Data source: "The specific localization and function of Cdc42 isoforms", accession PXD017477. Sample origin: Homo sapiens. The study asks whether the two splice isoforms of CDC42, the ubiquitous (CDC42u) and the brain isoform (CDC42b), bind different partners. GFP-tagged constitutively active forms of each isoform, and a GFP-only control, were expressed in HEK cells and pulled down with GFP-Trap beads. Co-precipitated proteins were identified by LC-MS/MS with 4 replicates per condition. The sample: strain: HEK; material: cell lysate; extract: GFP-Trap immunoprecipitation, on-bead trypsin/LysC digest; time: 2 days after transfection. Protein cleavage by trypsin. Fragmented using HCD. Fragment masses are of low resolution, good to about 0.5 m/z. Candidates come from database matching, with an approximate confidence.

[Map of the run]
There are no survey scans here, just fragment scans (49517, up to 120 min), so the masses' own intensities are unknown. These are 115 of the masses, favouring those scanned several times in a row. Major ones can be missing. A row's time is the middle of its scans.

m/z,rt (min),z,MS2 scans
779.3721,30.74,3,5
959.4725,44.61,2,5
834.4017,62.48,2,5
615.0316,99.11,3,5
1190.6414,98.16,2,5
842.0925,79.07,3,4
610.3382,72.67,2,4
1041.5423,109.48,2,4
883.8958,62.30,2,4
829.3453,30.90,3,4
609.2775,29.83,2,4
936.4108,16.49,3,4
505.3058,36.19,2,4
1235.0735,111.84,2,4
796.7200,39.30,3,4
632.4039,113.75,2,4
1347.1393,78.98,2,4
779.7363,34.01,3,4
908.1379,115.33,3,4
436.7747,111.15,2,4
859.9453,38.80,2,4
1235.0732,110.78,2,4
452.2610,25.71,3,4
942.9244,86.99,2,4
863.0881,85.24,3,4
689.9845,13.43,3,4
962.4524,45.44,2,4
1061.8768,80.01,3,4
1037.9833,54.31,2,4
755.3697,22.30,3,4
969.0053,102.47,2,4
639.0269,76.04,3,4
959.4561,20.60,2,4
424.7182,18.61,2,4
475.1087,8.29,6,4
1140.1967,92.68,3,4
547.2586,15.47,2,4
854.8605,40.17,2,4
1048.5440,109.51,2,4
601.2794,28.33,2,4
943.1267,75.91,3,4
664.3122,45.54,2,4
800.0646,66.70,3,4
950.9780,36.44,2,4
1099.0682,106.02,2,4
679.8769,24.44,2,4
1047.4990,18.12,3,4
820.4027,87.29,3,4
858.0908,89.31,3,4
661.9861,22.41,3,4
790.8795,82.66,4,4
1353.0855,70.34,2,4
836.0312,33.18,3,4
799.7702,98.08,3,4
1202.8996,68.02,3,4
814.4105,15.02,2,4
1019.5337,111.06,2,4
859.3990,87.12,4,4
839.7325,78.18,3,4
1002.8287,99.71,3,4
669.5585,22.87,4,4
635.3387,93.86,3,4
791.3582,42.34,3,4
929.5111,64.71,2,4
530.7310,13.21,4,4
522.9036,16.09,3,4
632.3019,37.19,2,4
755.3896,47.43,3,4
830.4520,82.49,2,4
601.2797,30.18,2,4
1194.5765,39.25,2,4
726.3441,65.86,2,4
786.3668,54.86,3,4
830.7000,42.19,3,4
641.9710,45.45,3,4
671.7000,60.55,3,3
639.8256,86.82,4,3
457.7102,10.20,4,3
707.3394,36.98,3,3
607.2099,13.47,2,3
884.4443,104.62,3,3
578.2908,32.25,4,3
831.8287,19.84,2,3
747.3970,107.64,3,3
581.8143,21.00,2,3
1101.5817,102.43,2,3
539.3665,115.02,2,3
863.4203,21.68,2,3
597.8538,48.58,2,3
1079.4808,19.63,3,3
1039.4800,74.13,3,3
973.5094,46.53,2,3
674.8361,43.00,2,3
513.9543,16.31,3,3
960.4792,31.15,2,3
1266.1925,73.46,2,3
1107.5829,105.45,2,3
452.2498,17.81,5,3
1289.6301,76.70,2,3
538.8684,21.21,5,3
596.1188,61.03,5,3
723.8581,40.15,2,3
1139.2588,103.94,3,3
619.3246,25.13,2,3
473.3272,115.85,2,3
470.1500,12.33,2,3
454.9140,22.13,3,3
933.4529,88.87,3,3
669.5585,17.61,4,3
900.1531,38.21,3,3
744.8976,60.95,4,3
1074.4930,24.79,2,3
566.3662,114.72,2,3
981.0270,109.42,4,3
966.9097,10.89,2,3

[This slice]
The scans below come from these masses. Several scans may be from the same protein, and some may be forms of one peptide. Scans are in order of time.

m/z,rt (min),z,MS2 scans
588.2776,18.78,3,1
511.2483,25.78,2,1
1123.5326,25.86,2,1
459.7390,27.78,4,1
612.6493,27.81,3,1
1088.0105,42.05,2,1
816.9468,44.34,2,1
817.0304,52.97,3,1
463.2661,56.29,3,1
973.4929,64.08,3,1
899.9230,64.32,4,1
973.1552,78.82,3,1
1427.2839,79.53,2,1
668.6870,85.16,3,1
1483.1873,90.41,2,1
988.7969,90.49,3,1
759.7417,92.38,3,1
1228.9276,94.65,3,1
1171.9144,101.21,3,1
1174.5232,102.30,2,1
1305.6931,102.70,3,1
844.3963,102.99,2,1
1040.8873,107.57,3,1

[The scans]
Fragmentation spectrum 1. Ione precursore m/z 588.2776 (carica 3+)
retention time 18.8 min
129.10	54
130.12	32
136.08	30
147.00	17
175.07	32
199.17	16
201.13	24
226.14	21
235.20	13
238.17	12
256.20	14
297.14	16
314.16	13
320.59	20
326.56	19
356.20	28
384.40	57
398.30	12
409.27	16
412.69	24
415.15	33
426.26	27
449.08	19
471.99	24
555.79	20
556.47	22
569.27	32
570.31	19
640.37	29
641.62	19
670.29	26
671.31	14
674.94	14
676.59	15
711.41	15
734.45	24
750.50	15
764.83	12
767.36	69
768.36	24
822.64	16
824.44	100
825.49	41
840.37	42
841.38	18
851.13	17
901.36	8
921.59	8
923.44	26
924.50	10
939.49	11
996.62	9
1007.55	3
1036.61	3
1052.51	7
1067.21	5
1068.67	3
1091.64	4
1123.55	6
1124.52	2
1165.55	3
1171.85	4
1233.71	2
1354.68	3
Explained peaks:
y1 175.07
y3 409.27
y5 569.27
y6 670.29
y7 767.36
y7^2 384.40
y8 824.44
y8^2 412.69
y9 923.44
y10 1052.51
y11 1123.55
y13^2 674.94
b3 314.16
b4 415.15
b6 640.37
b7 711.41
b7^2 356.20
b8 840.37
b9 939.49
b14 1354.68
y6 isotope 671.31
y7 isotope 768.36
y8 isotope 825.49
b8 isotope 841.38
y9 isotope 924.50
y11 isotope 1124.52
Shortlist:
1) PSETPQAEVGPTGCPHR, probability 90%
Protein: Cystathionine beta-synthase (CBS, P35520)

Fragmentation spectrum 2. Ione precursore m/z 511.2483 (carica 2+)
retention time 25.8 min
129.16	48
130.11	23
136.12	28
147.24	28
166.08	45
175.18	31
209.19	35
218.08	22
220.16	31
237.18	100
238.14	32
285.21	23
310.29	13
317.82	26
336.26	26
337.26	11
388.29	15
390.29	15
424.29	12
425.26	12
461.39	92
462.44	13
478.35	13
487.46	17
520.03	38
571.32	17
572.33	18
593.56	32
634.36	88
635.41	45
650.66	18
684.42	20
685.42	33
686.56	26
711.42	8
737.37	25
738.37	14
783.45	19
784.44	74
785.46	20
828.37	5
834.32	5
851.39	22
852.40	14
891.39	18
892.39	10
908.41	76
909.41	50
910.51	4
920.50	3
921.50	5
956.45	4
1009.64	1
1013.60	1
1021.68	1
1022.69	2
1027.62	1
Explained peaks:
y1 175.18
y3 390.29
y5 634.36
y5^2 317.82
y6 737.37
y7 851.39
y8 908.41
b3 285.21
b4 388.29
y7-17 834.32
y8-17 891.39
y5 isotope 635.41
y6 isotope 738.37
y7 isotope 852.40
y8-17 isotope 892.39
y8 isotope 909.41
Shortlist:
1) IGNCPFSQR, probability 90%
Protein: Chloride intracellular channel protein 1 (CLIC1, O00299) (or a close relative)

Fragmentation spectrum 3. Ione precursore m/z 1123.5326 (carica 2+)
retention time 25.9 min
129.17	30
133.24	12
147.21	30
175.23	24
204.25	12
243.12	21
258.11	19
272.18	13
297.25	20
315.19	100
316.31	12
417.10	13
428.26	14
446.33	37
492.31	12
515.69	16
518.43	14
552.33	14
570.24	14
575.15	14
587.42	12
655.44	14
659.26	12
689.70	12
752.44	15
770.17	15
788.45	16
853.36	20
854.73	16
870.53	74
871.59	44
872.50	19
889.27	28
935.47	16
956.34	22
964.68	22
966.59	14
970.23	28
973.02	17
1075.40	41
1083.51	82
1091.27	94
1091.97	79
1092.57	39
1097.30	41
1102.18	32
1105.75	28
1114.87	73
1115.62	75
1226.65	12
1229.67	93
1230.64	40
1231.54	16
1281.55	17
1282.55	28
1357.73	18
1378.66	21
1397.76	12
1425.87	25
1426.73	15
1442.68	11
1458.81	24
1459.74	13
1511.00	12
Explained peaks:
y1 147.21
y3 315.19
y6 659.26
y11 1229.67
y12 1357.73
y17^2 956.34
b5 570.24
b8 889.27
b17^2 966.59
y1-18 129.17
y3-18 297.25
b5-18 552.33
y7 or b7 788.45
y13 or b13 1458.81
p-18^2 1114.87
y11 isotope 1230.64
Shortlist:
1) STFSFSMTKPSEKESEQPAK, probability 99%
Protein: Nuclear pore complex protein Nup153 (NUP153, P49790)

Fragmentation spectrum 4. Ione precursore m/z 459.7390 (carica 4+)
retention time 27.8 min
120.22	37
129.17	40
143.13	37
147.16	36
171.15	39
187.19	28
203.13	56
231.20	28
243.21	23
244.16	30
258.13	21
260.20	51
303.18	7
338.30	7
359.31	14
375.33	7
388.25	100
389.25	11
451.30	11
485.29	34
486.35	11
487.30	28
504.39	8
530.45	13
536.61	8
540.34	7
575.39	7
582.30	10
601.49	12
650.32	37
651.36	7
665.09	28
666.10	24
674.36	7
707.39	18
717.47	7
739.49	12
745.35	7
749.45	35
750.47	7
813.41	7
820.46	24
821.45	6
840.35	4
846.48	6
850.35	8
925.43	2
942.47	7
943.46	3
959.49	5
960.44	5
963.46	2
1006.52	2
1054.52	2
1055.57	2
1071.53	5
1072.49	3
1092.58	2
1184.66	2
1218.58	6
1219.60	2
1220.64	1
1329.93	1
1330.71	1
Explained peaks:
y1 147.16
y2 260.20
y3 375.33
y6 745.35
y7^2 451.30
y12^2 739.49
b2 231.20
b3 359.31
y1-18 129.17
y2-17 243.21
a2 203.13
y10^2 or b10-18^2 601.49
Imm-F 120.22
Shortlist:
1) MVQFEENGRKEIDIK, probability 99%
Protein: T-complex protein 1 subunit gamma (CCT3, P49368)

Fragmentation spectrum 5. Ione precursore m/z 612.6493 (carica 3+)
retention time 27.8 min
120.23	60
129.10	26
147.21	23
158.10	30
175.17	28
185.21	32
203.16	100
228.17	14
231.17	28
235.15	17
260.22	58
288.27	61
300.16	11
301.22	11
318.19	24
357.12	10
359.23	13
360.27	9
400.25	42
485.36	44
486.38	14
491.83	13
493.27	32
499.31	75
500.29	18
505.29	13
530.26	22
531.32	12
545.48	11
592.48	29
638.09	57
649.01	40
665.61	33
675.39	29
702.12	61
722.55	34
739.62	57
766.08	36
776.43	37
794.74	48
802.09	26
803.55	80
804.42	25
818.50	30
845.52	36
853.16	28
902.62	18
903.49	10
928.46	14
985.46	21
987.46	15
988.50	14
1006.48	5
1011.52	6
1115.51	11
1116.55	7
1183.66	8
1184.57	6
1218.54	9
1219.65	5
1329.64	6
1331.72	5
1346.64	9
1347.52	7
Same neutral mass as scan 4, at another charge and at about the same time. Recurring here: scan 4's b2, b3, y1, y2 and y12^2.
Explained peaks:
y1 147.21
y2 260.22
y11^2 665.61
y12^2 739.62
y12^3 493.27
y13^2 803.55
y14^2 853.16
b2 231.17
b3 359.23
b5^2 318.19
b14^2 845.52
y1-18 129.10
y3-18 357.12
y10-18 1183.66
y10-18^2 592.48
b11-17 1331.72
b12-18^2 722.55
a2 203.16
Imm-F 120.23
y10-18 isotope 1184.57
Shortlist:
1) MVQFEENGRKEIDIK, probability 99%
Protein: T-complex protein 1 subunit gamma (CCT3, P49368)

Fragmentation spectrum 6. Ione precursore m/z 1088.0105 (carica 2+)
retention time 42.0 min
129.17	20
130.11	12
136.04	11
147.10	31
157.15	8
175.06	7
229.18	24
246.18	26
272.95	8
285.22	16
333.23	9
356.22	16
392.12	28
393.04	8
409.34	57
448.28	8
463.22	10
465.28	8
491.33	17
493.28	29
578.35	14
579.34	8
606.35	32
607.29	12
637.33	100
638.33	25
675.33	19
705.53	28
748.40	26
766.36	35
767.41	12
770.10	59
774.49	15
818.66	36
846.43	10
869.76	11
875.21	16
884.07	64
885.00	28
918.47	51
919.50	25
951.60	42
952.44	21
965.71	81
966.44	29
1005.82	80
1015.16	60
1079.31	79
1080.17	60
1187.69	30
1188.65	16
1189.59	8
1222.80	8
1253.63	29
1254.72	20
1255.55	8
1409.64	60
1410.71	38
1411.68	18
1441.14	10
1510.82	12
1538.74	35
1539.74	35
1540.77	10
Explained peaks:
y1 147.10
y2 246.18
y3 409.34
y5 637.33
y6 748.40
y8 966.44
b2 285.22
b3 356.22
b14 1538.74
b14^2 770.10
b15^2 818.66
b16^2 884.07
b17^2 965.71
b18^2 1015.16
y2-17 229.18
y7-17 846.43
b4-18 491.33
b13-18 1409.64
a1 129.17
p-18^2 1079.31
Imm-Y 136.04
y5 isotope 638.33
b13-18 isotope 1410.71
b14 isotope 1539.74
Shortlist:
1) RQAH[+15.9949]LCVLASNCDE[-18.0106]PMYVK, probability 25%
2) RQAHLCVLASNCDE[-18.0106]PM[+15.9949]YVK, probability 15%
Positional isomers that this scan does not fully resolve.
Protein: Small ribosomal subunit protein eS12 (RPS12, P25398), if the peptide is right

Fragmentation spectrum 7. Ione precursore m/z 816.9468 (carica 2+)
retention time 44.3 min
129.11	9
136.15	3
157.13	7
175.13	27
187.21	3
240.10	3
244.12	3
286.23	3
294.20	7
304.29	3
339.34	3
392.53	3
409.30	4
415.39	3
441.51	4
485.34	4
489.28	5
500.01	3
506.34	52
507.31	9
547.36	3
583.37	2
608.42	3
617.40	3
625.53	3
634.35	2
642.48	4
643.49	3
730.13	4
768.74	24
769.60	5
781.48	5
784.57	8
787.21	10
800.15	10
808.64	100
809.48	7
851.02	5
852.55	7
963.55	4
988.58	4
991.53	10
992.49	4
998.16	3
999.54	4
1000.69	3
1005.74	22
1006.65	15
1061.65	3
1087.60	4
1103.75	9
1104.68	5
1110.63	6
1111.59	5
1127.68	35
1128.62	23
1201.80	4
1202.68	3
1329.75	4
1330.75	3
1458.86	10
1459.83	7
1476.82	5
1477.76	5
Explained peaks:
y1 175.13
y5 642.48
y7 852.55
y8 999.54
y9 1127.68
y12 1476.82
b4 506.34
b5 634.35
b6 781.48
b8 991.53
b10 1201.80
b12 1458.86
y1-18 157.13
y9-17 1110.63
b4-17 489.28
b5-17 617.40
a1 129.11
a8 963.55
b4 isotope 507.31
b8 isotope 992.49
y8 isotope 1000.69
y9-17 isotope 1111.59
y9 isotope 1128.62
b10 isotope 1202.68
y12 isotope 1477.76
Shortlist:
1) RFSDQFPLPLKER, probability 99%
Protein: Transportin-1 (TNPO1, Q92973)

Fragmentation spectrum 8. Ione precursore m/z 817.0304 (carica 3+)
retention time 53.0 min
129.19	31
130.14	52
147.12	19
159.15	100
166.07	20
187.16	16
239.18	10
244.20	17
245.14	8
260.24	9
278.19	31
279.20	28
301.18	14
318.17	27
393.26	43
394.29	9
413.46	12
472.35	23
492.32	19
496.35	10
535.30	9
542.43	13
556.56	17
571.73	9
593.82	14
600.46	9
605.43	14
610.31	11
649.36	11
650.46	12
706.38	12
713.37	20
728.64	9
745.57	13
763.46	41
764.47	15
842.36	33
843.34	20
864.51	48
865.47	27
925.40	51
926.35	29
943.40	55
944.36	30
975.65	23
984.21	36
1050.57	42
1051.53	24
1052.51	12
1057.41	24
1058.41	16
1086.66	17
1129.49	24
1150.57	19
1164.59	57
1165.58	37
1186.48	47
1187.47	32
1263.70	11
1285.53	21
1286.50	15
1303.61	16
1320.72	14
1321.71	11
Explained peaks:
y1 147.12
y2 278.19
y3 393.26
y4 492.32
y5 605.43
y6 706.38
y7 763.46
y8 864.51
y10 1050.57
y11 1164.59
y12 1263.70
y13 1320.72
b2 239.18
b4 496.35
b5 610.31
b6 713.37
b7 842.36
b8 943.40
b8^2 472.35
b9 1129.49
b10 1186.48
b10^2 593.82
b11 1285.53
b20^2 1086.66
y1-18 129.19
y1-17 130.14
y2-18 260.24
b8-18 925.40
Imm-W 159.15
y3 isotope 394.29
y7 isotope 764.47
b7 isotope 843.34
y8 isotope 865.47
b8 isotope 944.36
y10 isotope 1051.53
y11 isotope 1165.58
b10 isotope 1187.47
b11 isotope 1286.50
y13 isotope 1321.71
Shortlist:
1) HTQENCETWGVNGETGTLVDMK, probability 90%
Protein: T-complex protein 1 subunit gamma (CCT3, P49368)

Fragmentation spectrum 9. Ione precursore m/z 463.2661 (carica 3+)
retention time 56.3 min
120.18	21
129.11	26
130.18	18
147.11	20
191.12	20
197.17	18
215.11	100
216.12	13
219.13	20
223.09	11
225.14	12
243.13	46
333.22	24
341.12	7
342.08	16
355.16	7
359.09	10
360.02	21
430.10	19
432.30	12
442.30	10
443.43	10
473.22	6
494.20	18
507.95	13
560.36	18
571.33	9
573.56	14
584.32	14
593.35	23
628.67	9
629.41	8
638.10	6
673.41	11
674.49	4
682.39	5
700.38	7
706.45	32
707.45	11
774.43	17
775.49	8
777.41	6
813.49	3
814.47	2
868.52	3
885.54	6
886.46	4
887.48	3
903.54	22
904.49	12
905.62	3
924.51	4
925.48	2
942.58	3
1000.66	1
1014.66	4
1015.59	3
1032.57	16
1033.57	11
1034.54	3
Explained peaks:
y1 147.11
y2 333.22
y3 432.30
y4 560.36
y5 673.41
y6 774.43
y7 903.54
y8 1032.57
y9^2 573.56
y10^2 638.10
b2 243.13
y1-18 129.11
y7-18 885.54
y7-18^2 443.43
y8-18 1014.66
y8-18^2 507.95
b2-18 225.14
a2 215.11
y5 isotope 674.49
y6 isotope 775.49
y7 isotope 904.49
y8 isotope 1033.57
Shortlist:
1) IELEETIKVWK, probability 99%
Protein: NADH dehydrogenase [ubiquinone] 1 alpha subcomplex subunit 6 (NDUFA6, P56556)

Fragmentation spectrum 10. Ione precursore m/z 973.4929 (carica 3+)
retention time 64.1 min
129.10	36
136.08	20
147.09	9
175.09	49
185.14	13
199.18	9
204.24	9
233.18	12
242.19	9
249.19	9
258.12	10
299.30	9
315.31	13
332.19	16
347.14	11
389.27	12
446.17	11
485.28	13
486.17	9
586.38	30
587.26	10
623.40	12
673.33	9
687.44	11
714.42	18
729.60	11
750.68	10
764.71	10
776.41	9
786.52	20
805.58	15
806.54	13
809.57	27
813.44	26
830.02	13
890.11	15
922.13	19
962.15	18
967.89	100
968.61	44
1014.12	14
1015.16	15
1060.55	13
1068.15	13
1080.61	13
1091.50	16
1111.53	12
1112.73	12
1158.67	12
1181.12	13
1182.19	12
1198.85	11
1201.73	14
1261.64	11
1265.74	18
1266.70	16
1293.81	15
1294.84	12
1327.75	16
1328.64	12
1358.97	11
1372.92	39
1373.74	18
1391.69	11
Explained peaks:
y1 147.09
y2 204.24
y3 332.19
y6 673.33
y12 1391.69
y14^2 813.44
y21^2 1201.73
b3 389.27
b11 1293.81
b14^2 830.02
b20^2 1181.12
y1-18 129.10
b2-18 258.12
b9-17 1060.55
b13^2 or y13^2 764.71
y22^2 or a11 1265.74
p-18^3 967.89
b11 isotope 1294.84
Shortlist:
1) KFIQENIFGICPHMTEDNKDLIQGK, probability 90%
Protein: Protein disulfide-isomerase A3 (PDIA3, P30101)

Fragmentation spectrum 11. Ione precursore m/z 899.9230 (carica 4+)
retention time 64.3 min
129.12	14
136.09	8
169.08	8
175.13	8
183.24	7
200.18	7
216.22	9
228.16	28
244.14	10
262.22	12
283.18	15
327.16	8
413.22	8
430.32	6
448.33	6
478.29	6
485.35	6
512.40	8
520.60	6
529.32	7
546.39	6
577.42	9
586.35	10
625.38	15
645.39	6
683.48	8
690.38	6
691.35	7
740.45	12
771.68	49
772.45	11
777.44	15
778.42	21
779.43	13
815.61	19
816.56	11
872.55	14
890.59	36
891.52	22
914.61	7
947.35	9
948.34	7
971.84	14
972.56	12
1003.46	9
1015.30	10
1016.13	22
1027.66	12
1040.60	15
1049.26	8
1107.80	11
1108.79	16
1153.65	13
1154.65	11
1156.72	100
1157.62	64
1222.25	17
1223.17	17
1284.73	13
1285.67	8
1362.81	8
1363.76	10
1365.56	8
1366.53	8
Explained peaks:
y1 175.13
y2 262.22
y4 478.29
y5 625.38
y6 740.45
y12 1365.56
y12^2 683.48
y16^2 890.59
y17^2 971.84
y18^2 1015.30
y21^2 1156.72
y21^3 771.68
y22^2 1222.25
y25^2 1362.81
b2 228.16
b3 327.16
b4 430.32
b5 529.32
b8 872.55
b9^2 485.35
b10 1040.60
b11 1153.65
b11^2 577.42
b12 1284.73
b13^2 691.35
y2-18 244.14
b4-17 413.22
b13-18 1363.76
a2 200.18
Imm-Y 136.09
b11 isotope 1154.65
b12 isotope 1285.67
y12 isotope 1366.53
Shortlist:
1) LNVCVSKQPAIMPGQSYGLEDGSCSYKDFSESR isolated at M+1, probability 90%
Protein: Heterogeneous nuclear ribonucleoprotein L (HNRNPL, P14866)

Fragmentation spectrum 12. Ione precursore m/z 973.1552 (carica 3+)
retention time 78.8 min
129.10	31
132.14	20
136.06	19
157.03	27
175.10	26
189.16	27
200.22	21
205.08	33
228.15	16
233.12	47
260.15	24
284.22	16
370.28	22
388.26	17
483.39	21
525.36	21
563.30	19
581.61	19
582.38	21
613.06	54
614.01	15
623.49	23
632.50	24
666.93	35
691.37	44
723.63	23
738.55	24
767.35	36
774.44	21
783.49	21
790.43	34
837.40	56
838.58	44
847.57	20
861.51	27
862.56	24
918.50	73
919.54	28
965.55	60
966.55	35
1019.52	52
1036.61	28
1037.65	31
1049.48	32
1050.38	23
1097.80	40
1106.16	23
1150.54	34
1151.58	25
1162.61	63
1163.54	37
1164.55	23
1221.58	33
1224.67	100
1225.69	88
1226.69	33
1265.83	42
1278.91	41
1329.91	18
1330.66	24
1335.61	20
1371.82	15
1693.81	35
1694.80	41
Explained peaks:
y1 132.14
y2 189.16
y3 260.15
y4 388.26
y7 691.37
y13 1224.67
y13^2 613.06
b7 767.35
b11 1049.48
b11^2 525.36
b12 1162.61
b13^2 632.50
b17 1693.81
b17^2 847.57
b26^2 1265.83
b27^2 1329.91
y4-18 370.28
b3-17 284.22
b13-18^2 623.49
b11 isotope 1050.38
b12 isotope 1163.54
y13 isotope 1225.69
b17 isotope 1694.80
Shortlist:
1) SGRFSCEPAGGLTSLTEPPKGPGFGVQAGL, probability 90%
Protein: NADH dehydrogenase [ubiquinone] flavoprotein 2, mitochondrial (NDUFV2, P19404)

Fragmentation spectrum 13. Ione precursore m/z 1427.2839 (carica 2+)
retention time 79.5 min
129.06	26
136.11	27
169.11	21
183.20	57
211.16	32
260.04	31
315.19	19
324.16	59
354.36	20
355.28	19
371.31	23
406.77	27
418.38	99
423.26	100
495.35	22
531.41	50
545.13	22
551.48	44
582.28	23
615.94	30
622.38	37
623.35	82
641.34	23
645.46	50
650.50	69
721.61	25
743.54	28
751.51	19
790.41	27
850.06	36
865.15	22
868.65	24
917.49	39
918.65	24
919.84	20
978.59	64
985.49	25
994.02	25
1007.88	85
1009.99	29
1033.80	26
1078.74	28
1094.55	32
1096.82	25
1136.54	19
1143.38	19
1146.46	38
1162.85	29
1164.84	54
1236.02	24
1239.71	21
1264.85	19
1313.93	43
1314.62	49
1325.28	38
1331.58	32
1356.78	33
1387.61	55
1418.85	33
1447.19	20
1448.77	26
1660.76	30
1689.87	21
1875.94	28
Explained peaks:
y2 260.04
y4 418.38
y5 531.41
y7 743.54
y9 917.49
y11 1146.46
y13 1387.61
y16 1689.87
y18 1875.94
y25^2 1313.93
b5 551.48
b6 650.50
b7 721.61
b9 978.59
b11 1164.84
y1-18 129.06
y19-18^2 994.02
y22-18^2 1143.38
b2-17 211.16
b14-18 1448.77
a11 1136.54
y9 isotope 918.65
Shortlist:
1) KVPILVAQEGESSQQLNDSSVIISALK, probability 99%
Protein: Prostaglandin E synthase 2 (PTGES2, Q9H7Z7)

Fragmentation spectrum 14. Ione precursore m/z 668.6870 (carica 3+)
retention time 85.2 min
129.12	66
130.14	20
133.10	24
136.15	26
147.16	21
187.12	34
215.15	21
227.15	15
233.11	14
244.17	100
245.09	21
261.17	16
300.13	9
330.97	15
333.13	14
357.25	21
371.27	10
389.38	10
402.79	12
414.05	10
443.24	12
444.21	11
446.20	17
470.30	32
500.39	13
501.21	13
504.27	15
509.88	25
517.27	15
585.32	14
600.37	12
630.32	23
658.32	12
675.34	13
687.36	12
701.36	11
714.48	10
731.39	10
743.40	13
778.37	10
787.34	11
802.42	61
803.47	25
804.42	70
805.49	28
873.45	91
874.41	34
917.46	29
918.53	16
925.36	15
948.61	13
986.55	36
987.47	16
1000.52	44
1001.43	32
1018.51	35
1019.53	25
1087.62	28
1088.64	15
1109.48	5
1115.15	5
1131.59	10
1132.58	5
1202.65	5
Explained peaks:
y1 147.16
y2 244.17
y3 357.25
y4 470.30
y6 687.36
y7 802.42
y8 873.45
y9 986.55
y10 1087.62
b3 389.38
b4 504.27
b6 675.34
b7 804.42
b7^2 402.79
b8 917.46
b9 1018.51
b9^2 509.88
b10 1131.59
b11 1202.65
y1-18 129.12
y2-17 227.15
b3-18 371.27
b6-17 658.32
b7-17 787.34
b9-18 1000.52
y7 isotope 803.47
b7 isotope 805.49
y8 isotope 874.41
b8 isotope 918.53
y9 isotope 987.47
b9-18 isotope 1001.43
b9 isotope 1019.53
y10 isotope 1088.64
b10 isotope 1132.58
Shortlist:
1) KFLDGNELTLADCNLLPK, probability 90%
Protein: Chloride intracellular channel protein 1 (CLIC1, O00299)

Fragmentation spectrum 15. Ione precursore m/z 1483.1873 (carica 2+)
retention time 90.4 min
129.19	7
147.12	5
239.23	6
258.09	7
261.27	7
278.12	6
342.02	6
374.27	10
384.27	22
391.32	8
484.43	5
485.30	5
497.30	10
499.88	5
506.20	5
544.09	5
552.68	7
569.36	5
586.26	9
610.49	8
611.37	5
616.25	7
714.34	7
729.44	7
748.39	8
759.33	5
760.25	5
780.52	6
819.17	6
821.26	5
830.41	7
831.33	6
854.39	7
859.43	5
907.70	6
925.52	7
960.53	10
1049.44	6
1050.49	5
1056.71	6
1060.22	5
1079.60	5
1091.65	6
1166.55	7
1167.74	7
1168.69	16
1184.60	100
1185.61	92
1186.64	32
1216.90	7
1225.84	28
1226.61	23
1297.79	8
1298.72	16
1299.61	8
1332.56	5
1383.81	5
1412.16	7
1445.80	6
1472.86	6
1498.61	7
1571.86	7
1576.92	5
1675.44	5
Explained peaks:
y1 147.12
y2 261.27
y3 374.27
y5 616.25
y6 729.44
y7 830.41
y11 1298.72
y13 1571.86
b10 1049.44
y1-18 129.19
y4-17 485.30
y10-17 1168.69
y11 isotope 1299.61
Shortlist:
1) VEMGTSSQNDVDMSWIPQ[Deamidated]ETLNQINK, probability 40%
2) VEMGTSSQNDVDMSWIPQETLNQINK isolated at M+1, probability 20%
3) VEMGTSSQ[Deamidated]NDVDMSWIPQETLNQINK, probability 5%
Protein: Translocon-associated protein subunit alpha (SSR1, P43307), if the peptide is right

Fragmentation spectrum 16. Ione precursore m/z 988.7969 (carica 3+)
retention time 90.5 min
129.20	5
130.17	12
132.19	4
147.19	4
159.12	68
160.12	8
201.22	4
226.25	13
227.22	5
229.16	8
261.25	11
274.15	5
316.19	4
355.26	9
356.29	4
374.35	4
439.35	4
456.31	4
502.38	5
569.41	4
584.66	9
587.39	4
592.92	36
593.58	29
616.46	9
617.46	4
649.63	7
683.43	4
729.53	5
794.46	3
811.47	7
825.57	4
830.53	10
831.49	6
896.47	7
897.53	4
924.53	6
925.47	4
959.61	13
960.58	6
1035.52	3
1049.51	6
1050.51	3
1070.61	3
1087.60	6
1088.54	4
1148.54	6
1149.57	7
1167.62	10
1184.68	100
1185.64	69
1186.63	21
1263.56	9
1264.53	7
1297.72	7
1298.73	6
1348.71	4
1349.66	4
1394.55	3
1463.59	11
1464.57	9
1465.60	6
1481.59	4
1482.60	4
Explained peaks:
y1 147.19
y2 261.25
y3 374.35
y4 502.38
y5 616.46
y6 729.53
y7 830.53
y8 959.61
y9 1087.60
y10 1184.68
y10^2 592.92
y11 1297.72
b2 229.16
b10 1049.51
b11 1148.54
b12 1263.56
b13 1394.55
b14 1481.59
y1-18 129.20
y1-17 130.17
y9-17 1070.61
y10-17 1167.62
b6-18 587.39
b14-18 1463.59
b15-18^2 825.57
a2 201.22
Imm-W 159.12
y5 isotope 617.46
y7 isotope 831.49
y8 isotope 960.58
b10 isotope 1050.51
y9 isotope 1088.54
y10 isotope 1185.64
b12 isotope 1264.53
y11 isotope 1298.73
b14-18 isotope 1464.57
b14 isotope 1482.60
Shortlist:
1) VEMGTSSQNDVDMSWIPQETLNQINK, probability 99%
Protein: Translocon-associated protein subunit alpha (SSR1, P43307)

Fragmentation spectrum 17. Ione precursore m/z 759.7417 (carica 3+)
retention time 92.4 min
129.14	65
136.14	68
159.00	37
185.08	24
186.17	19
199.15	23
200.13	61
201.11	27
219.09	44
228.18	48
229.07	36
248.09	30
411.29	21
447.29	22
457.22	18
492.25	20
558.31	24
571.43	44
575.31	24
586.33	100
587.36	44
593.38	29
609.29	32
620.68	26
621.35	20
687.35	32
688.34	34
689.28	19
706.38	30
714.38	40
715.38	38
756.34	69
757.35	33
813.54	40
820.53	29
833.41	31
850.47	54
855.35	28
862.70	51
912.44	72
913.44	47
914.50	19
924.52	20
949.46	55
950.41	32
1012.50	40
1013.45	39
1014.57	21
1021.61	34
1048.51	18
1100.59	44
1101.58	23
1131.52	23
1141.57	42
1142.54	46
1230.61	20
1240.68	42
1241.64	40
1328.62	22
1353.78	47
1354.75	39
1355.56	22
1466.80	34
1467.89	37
Explained peaks:
y2 219.09
y8 924.52
b2 228.18
b9 1012.50
b10 1141.57
b10^2 571.43
b11 1240.68
b11^2 620.68
b12 1353.78
b13 1466.80
b15^2 862.70
b15^3 575.31
b18^3 687.35
a2 200.13
b11 isotope 1241.64
b12 isotope 1354.75
b13 isotope 1467.89
Shortlist:
1) NLAFHTLSQEVLLKEFSTIS, probability 90%
Protein: Armadillo-like helical domain-containing protein 3 (ARMH3, Q5T2E6)

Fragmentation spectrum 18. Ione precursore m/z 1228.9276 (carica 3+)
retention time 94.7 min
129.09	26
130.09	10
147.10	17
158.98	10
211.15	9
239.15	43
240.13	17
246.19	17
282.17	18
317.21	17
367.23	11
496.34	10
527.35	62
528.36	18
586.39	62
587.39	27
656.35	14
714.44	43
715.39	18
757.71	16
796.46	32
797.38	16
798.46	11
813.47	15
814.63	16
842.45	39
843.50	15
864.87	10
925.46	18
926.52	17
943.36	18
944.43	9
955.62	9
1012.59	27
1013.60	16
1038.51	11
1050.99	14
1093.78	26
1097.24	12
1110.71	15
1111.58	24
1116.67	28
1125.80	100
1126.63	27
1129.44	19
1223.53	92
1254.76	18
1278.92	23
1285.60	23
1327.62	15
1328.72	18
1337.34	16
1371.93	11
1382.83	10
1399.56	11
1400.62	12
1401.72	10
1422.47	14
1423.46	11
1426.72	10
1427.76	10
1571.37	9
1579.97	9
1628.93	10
Against scan 8, this peptide measures about 1235.69 Da heavier. Recurring here: that scan's b2, b4, b8, b9, b11 and y1. Moved by the same mass: that scan's y3 to 1628.93 (y14 here).
Explained peaks:
y1 147.10
y2 246.19
y3 317.21
y5 527.35
y6 656.35
y7 842.45
y8 955.62
y9 1012.59
y10 1125.80
y11 1254.76
y12 1382.83
y14 1628.93
y19^2 1050.99
y24^2 1278.92
y25^2 1371.93
b2 239.15
b3 367.23
b4 496.34
b8 943.36
b9 1129.44
b11 1285.60
b12 1399.56
b24^2 1337.34
b28^2 1579.97
y1-18 129.09
b8-18 925.46
a2 211.15
y26^2 or b26^2 1422.47
y5 isotope 528.36
y7 isotope 843.50
b8 isotope 944.43
y9 isotope 1013.60
y10 isotope 1126.63
Shortlist:
1) HTQENCETWGVNGETGTLVDMKELGIWEPLAVK, probability 90%
Protein: T-complex protein 1 subunit gamma (CCT3, P49368)

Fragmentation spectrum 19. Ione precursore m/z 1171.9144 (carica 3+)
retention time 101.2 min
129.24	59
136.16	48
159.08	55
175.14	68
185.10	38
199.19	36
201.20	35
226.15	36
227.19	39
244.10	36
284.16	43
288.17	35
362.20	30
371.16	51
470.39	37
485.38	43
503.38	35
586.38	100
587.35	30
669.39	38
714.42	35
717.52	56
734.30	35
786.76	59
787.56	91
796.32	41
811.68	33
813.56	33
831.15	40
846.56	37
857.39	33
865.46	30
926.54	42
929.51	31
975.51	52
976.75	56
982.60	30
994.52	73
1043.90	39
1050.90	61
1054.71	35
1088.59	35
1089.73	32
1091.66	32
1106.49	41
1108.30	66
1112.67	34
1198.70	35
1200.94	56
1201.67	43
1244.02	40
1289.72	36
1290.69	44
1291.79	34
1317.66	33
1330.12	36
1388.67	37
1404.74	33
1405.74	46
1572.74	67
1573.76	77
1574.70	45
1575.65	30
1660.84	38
Explained peaks:
y1 175.14
y2 288.17
y4 503.38
y6 717.52
y7 846.56
y8 975.51
y9 1088.59
y11 1290.69
y12 1405.74
y14 1573.76
y14^2 787.56
y15 1660.84
b2 227.19
b4 470.39
b22^2 1112.67
a2 199.19
y11 isotope 1291.79
y14 isotope 1574.70
Shortlist:
1) LLQDSLGGNSHTLMIACVSPADSN[+0.9840]LEETLNTLR, probability 75%
Protein: Chromosome-associated kinesin KIF4A (KIF4A, O95239), if the peptide is right

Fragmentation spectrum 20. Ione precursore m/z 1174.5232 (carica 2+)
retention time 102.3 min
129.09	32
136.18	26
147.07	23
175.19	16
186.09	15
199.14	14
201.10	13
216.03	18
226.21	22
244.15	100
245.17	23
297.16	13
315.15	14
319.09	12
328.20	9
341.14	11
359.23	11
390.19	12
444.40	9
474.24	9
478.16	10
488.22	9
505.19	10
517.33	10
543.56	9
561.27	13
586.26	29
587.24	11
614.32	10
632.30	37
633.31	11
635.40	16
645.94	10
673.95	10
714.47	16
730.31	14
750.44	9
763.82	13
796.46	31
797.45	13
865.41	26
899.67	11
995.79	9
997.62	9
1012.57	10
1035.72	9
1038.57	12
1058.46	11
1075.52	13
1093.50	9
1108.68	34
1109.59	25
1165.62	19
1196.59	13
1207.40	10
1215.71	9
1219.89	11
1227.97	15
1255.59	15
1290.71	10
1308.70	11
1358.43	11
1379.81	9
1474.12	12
Explained peaks:
y1 147.07
y2 244.15
y3 359.23
y4 488.22
y5 635.40
y9 1108.68
y10 1255.59
b3 390.19
b5 561.27
b6 632.30
b10 1093.50
y1-18 129.09
y3-18 341.14
b6-18 614.32
b7-17 730.31
b10-18 1075.52
y2-18 or b2-17 226.21
p-18^2 1165.62
b6 isotope 633.31
y9 isotope 1109.59
Shortlist:
1) [Gln->pyro-Glu]-QMFGNADMNTFPTFKFEDPK, probability 99%
Protein: ATP synthase peripheral stalk subunit F6, mitochondrial (ATP5PF, P18859)

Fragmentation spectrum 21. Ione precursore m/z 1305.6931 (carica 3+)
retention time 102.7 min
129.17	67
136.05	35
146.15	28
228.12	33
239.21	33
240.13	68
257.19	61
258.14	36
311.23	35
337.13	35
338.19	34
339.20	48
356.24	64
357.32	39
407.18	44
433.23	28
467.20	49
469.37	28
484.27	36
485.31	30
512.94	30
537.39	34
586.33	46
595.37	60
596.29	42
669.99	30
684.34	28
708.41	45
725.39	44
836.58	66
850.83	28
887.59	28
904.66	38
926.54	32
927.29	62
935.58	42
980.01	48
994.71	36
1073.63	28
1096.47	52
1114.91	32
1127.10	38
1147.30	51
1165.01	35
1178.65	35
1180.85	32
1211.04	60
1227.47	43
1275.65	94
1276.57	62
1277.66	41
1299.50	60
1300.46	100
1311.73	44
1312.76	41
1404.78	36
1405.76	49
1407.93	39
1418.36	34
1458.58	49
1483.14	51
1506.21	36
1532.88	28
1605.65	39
Explained peaks:
y3 407.18
y11 1275.65
y12 1404.78
y18^2 980.01
b2 257.19
b3 356.24
b4 484.27
b6 725.39
y1-18 129.17
y9-18 1073.63
b3-17 339.20
b6-17 708.41
y10 or b10 1178.65
y11 isotope 1276.57
Shortlist:
1) QQVQQLQVLLLQ[Deamidated]AHGGTLPGSITVEPSENLQSLMEK, probability 20%
2) QQVQQLQVLLLQAHGGTLPGSITVEPSENLQSLMEK isolated at M+1, probability 20%
3) QQVQQLQVLLLQAHGGTLPGSITVEPSENLQ[Deamidated]SLMEK, probability 15%
4) QQVQQLQVLLLQAHGGTLPGSITVEPSEN[Deamidated]LQSLMEK, probability 10%
Protein: Chromosome-associated kinesin KIF4A (KIF4A, O95239), if the peptide is right

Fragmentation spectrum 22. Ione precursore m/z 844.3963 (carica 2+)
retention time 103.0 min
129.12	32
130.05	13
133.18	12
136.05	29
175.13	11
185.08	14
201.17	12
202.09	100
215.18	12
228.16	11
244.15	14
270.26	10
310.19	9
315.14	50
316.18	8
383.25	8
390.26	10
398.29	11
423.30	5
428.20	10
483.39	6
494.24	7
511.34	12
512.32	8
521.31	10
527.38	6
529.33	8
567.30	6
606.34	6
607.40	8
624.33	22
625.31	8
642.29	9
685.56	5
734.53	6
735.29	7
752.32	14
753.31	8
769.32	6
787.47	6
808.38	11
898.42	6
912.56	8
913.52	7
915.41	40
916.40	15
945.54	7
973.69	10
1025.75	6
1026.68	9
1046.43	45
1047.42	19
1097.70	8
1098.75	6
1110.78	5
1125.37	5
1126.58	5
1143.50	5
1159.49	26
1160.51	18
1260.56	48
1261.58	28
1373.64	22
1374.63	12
Explained peaks:
y3 390.26
y4 521.31
y6 752.32
y7 915.41
y8 1046.43
y9 1159.49
y10 1260.56
y11 1373.64
b2 202.09
b3 315.14
b4 428.20
b5 529.33
b6 642.29
y1-18 129.12
y2-18 244.15
y5-18 606.34
y6-17 735.29
y7-17 898.42
b2-17 185.08
b5-18 511.34
y5 or b6-18 624.33
Imm-Y 136.05
y6 isotope 753.31
y7 isotope 916.40
y8 isotope 1047.42
y9 isotope 1160.51
y10 isotope 1261.58
y11 isotope 1374.63
Shortlist:
1) SNILTLMYQCMQDK, probability 90%
Protein: Transportin-1 (TNPO1, Q92973)

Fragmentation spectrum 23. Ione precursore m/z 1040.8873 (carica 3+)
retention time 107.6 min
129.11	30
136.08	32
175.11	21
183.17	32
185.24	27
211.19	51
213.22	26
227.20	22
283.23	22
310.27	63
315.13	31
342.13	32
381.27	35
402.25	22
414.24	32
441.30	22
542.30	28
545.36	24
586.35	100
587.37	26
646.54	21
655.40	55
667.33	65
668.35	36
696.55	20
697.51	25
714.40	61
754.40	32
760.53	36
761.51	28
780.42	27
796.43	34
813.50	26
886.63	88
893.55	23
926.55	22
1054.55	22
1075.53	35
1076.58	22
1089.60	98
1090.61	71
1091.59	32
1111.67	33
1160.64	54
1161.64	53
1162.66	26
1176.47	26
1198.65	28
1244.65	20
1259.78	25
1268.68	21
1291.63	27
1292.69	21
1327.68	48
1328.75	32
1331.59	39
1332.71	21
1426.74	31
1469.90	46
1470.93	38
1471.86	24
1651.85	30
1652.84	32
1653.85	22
Explained peaks:
y2 310.27
y3 441.30
y5 667.33
y6 780.42
y7 893.55
y9 1089.60
y9^2 545.36
y10 1160.64
y11 1259.78
y13 1469.90
b2 213.22
b9 1075.53
b11 1291.63
b11^2 646.54
b14 1651.85
y1-18 129.11
a2 185.24
Imm-Y 136.08
y5 isotope 668.35
b9 isotope 1076.58
y9 isotope 1090.61
b11 isotope 1292.69
y13 isotope 1470.93
b14 isotope 1652.84
Shortlist:
1) VLTEFTREVTDTQMPLVAPVILPEMYK, probability 99%
Protein: Importin-9 (IPO9, Q96P70)

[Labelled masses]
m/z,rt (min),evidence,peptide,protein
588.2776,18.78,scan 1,PSETPQAEVGPTGCPHR,CBS
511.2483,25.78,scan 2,IGNCPFSQR,CLIC1 (or a close relative)
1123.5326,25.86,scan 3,STFSFSMTKPSEKESEQPAK,NUP153
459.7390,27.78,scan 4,MVQFEENGRKEIDIK,CCT3
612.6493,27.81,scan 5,MVQFEENGRKEIDIK,CCT3
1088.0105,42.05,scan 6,RQAH[+15.9949]LCVLASNCDE[-18.0106]PMYVK (only a guess),"RPS12, if the peptide is right"
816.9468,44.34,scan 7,RFSDQFPLPLKER,TNPO1
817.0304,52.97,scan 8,HTQENCETWGVNGETGTLVDMK,CCT3
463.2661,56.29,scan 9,IELEETIKVWK,NDUFA6
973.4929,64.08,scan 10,KFIQENIFGICPHMTEDNKDLIQGK,PDIA3
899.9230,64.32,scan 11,LNVCVSKQPAIMPGQSYGLEDGSCSYKDFSESR isolated at M+1,HNRNPL
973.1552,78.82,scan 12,SGRFSCEPAGGLTSLTEPPKGPGFGVQAGL,NDUFV2
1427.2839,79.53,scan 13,KVPILVAQEGESSQQLNDSSVIISALK,PTGES2
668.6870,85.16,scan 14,KFLDGNELTLADCNLLPK,CLIC1
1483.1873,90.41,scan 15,VEMGTSSQNDVDMSWIPQ[Deamidated]ETLNQINK (only a guess),"SSR1, if the peptide is right"
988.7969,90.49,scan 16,VEMGTSSQNDVDMSWIPQETLNQINK,SSR1
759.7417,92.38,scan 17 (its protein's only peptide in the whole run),NLAFHTLSQEVLLKEFSTIS,ARMH3 (rests on one peptide)
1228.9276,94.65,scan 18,HTQENCETWGVNGETGTLVDMKELGIWEPLAVK,CCT3
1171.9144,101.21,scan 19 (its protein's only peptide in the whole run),LLQDSLGGNSHTLMIACVSPADSN[+0.9840]LEETLNTLR (uncertain),"KIF4A, if the peptide is right (rests on one peptide)"
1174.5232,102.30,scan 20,[Gln->pyro-Glu]-QMFGNADMNTFPTFKFEDPK,ATP5PF
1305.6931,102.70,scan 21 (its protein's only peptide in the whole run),QQVQQLQVLLLQ[Deamidated]AHGGTLPGSITVEPSENLQSLMEK (only a guess),"KIF4A, if the peptide is right (rests on one peptide)"
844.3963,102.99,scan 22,SNILTLMYQCMQDK,TNPO1
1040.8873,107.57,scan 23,VLTEFTREVTDTQMPLVAPVILPEMYK,IPO9

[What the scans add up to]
- Scans 2 and 14: 2 peptides of Chloride intracellular channel protein 1 (CLIC1, O00299). These scans cover residues 21-29 and 166-183 of its 241 residues. 1 of the peptides could also come from a close relative.
- Scans 4, 5, 8 and 18: 3 peptides of T-complex protein 1 subunit gamma (CCT3, P49368). These scans cover residues 182-196 and 470-502 of its 545 residues.
- Scans 7 and 22: 2 peptides of Transportin-1 (TNPO1, Q92973). These scans cover residues 674-687 and 879-891 of its 898 residues.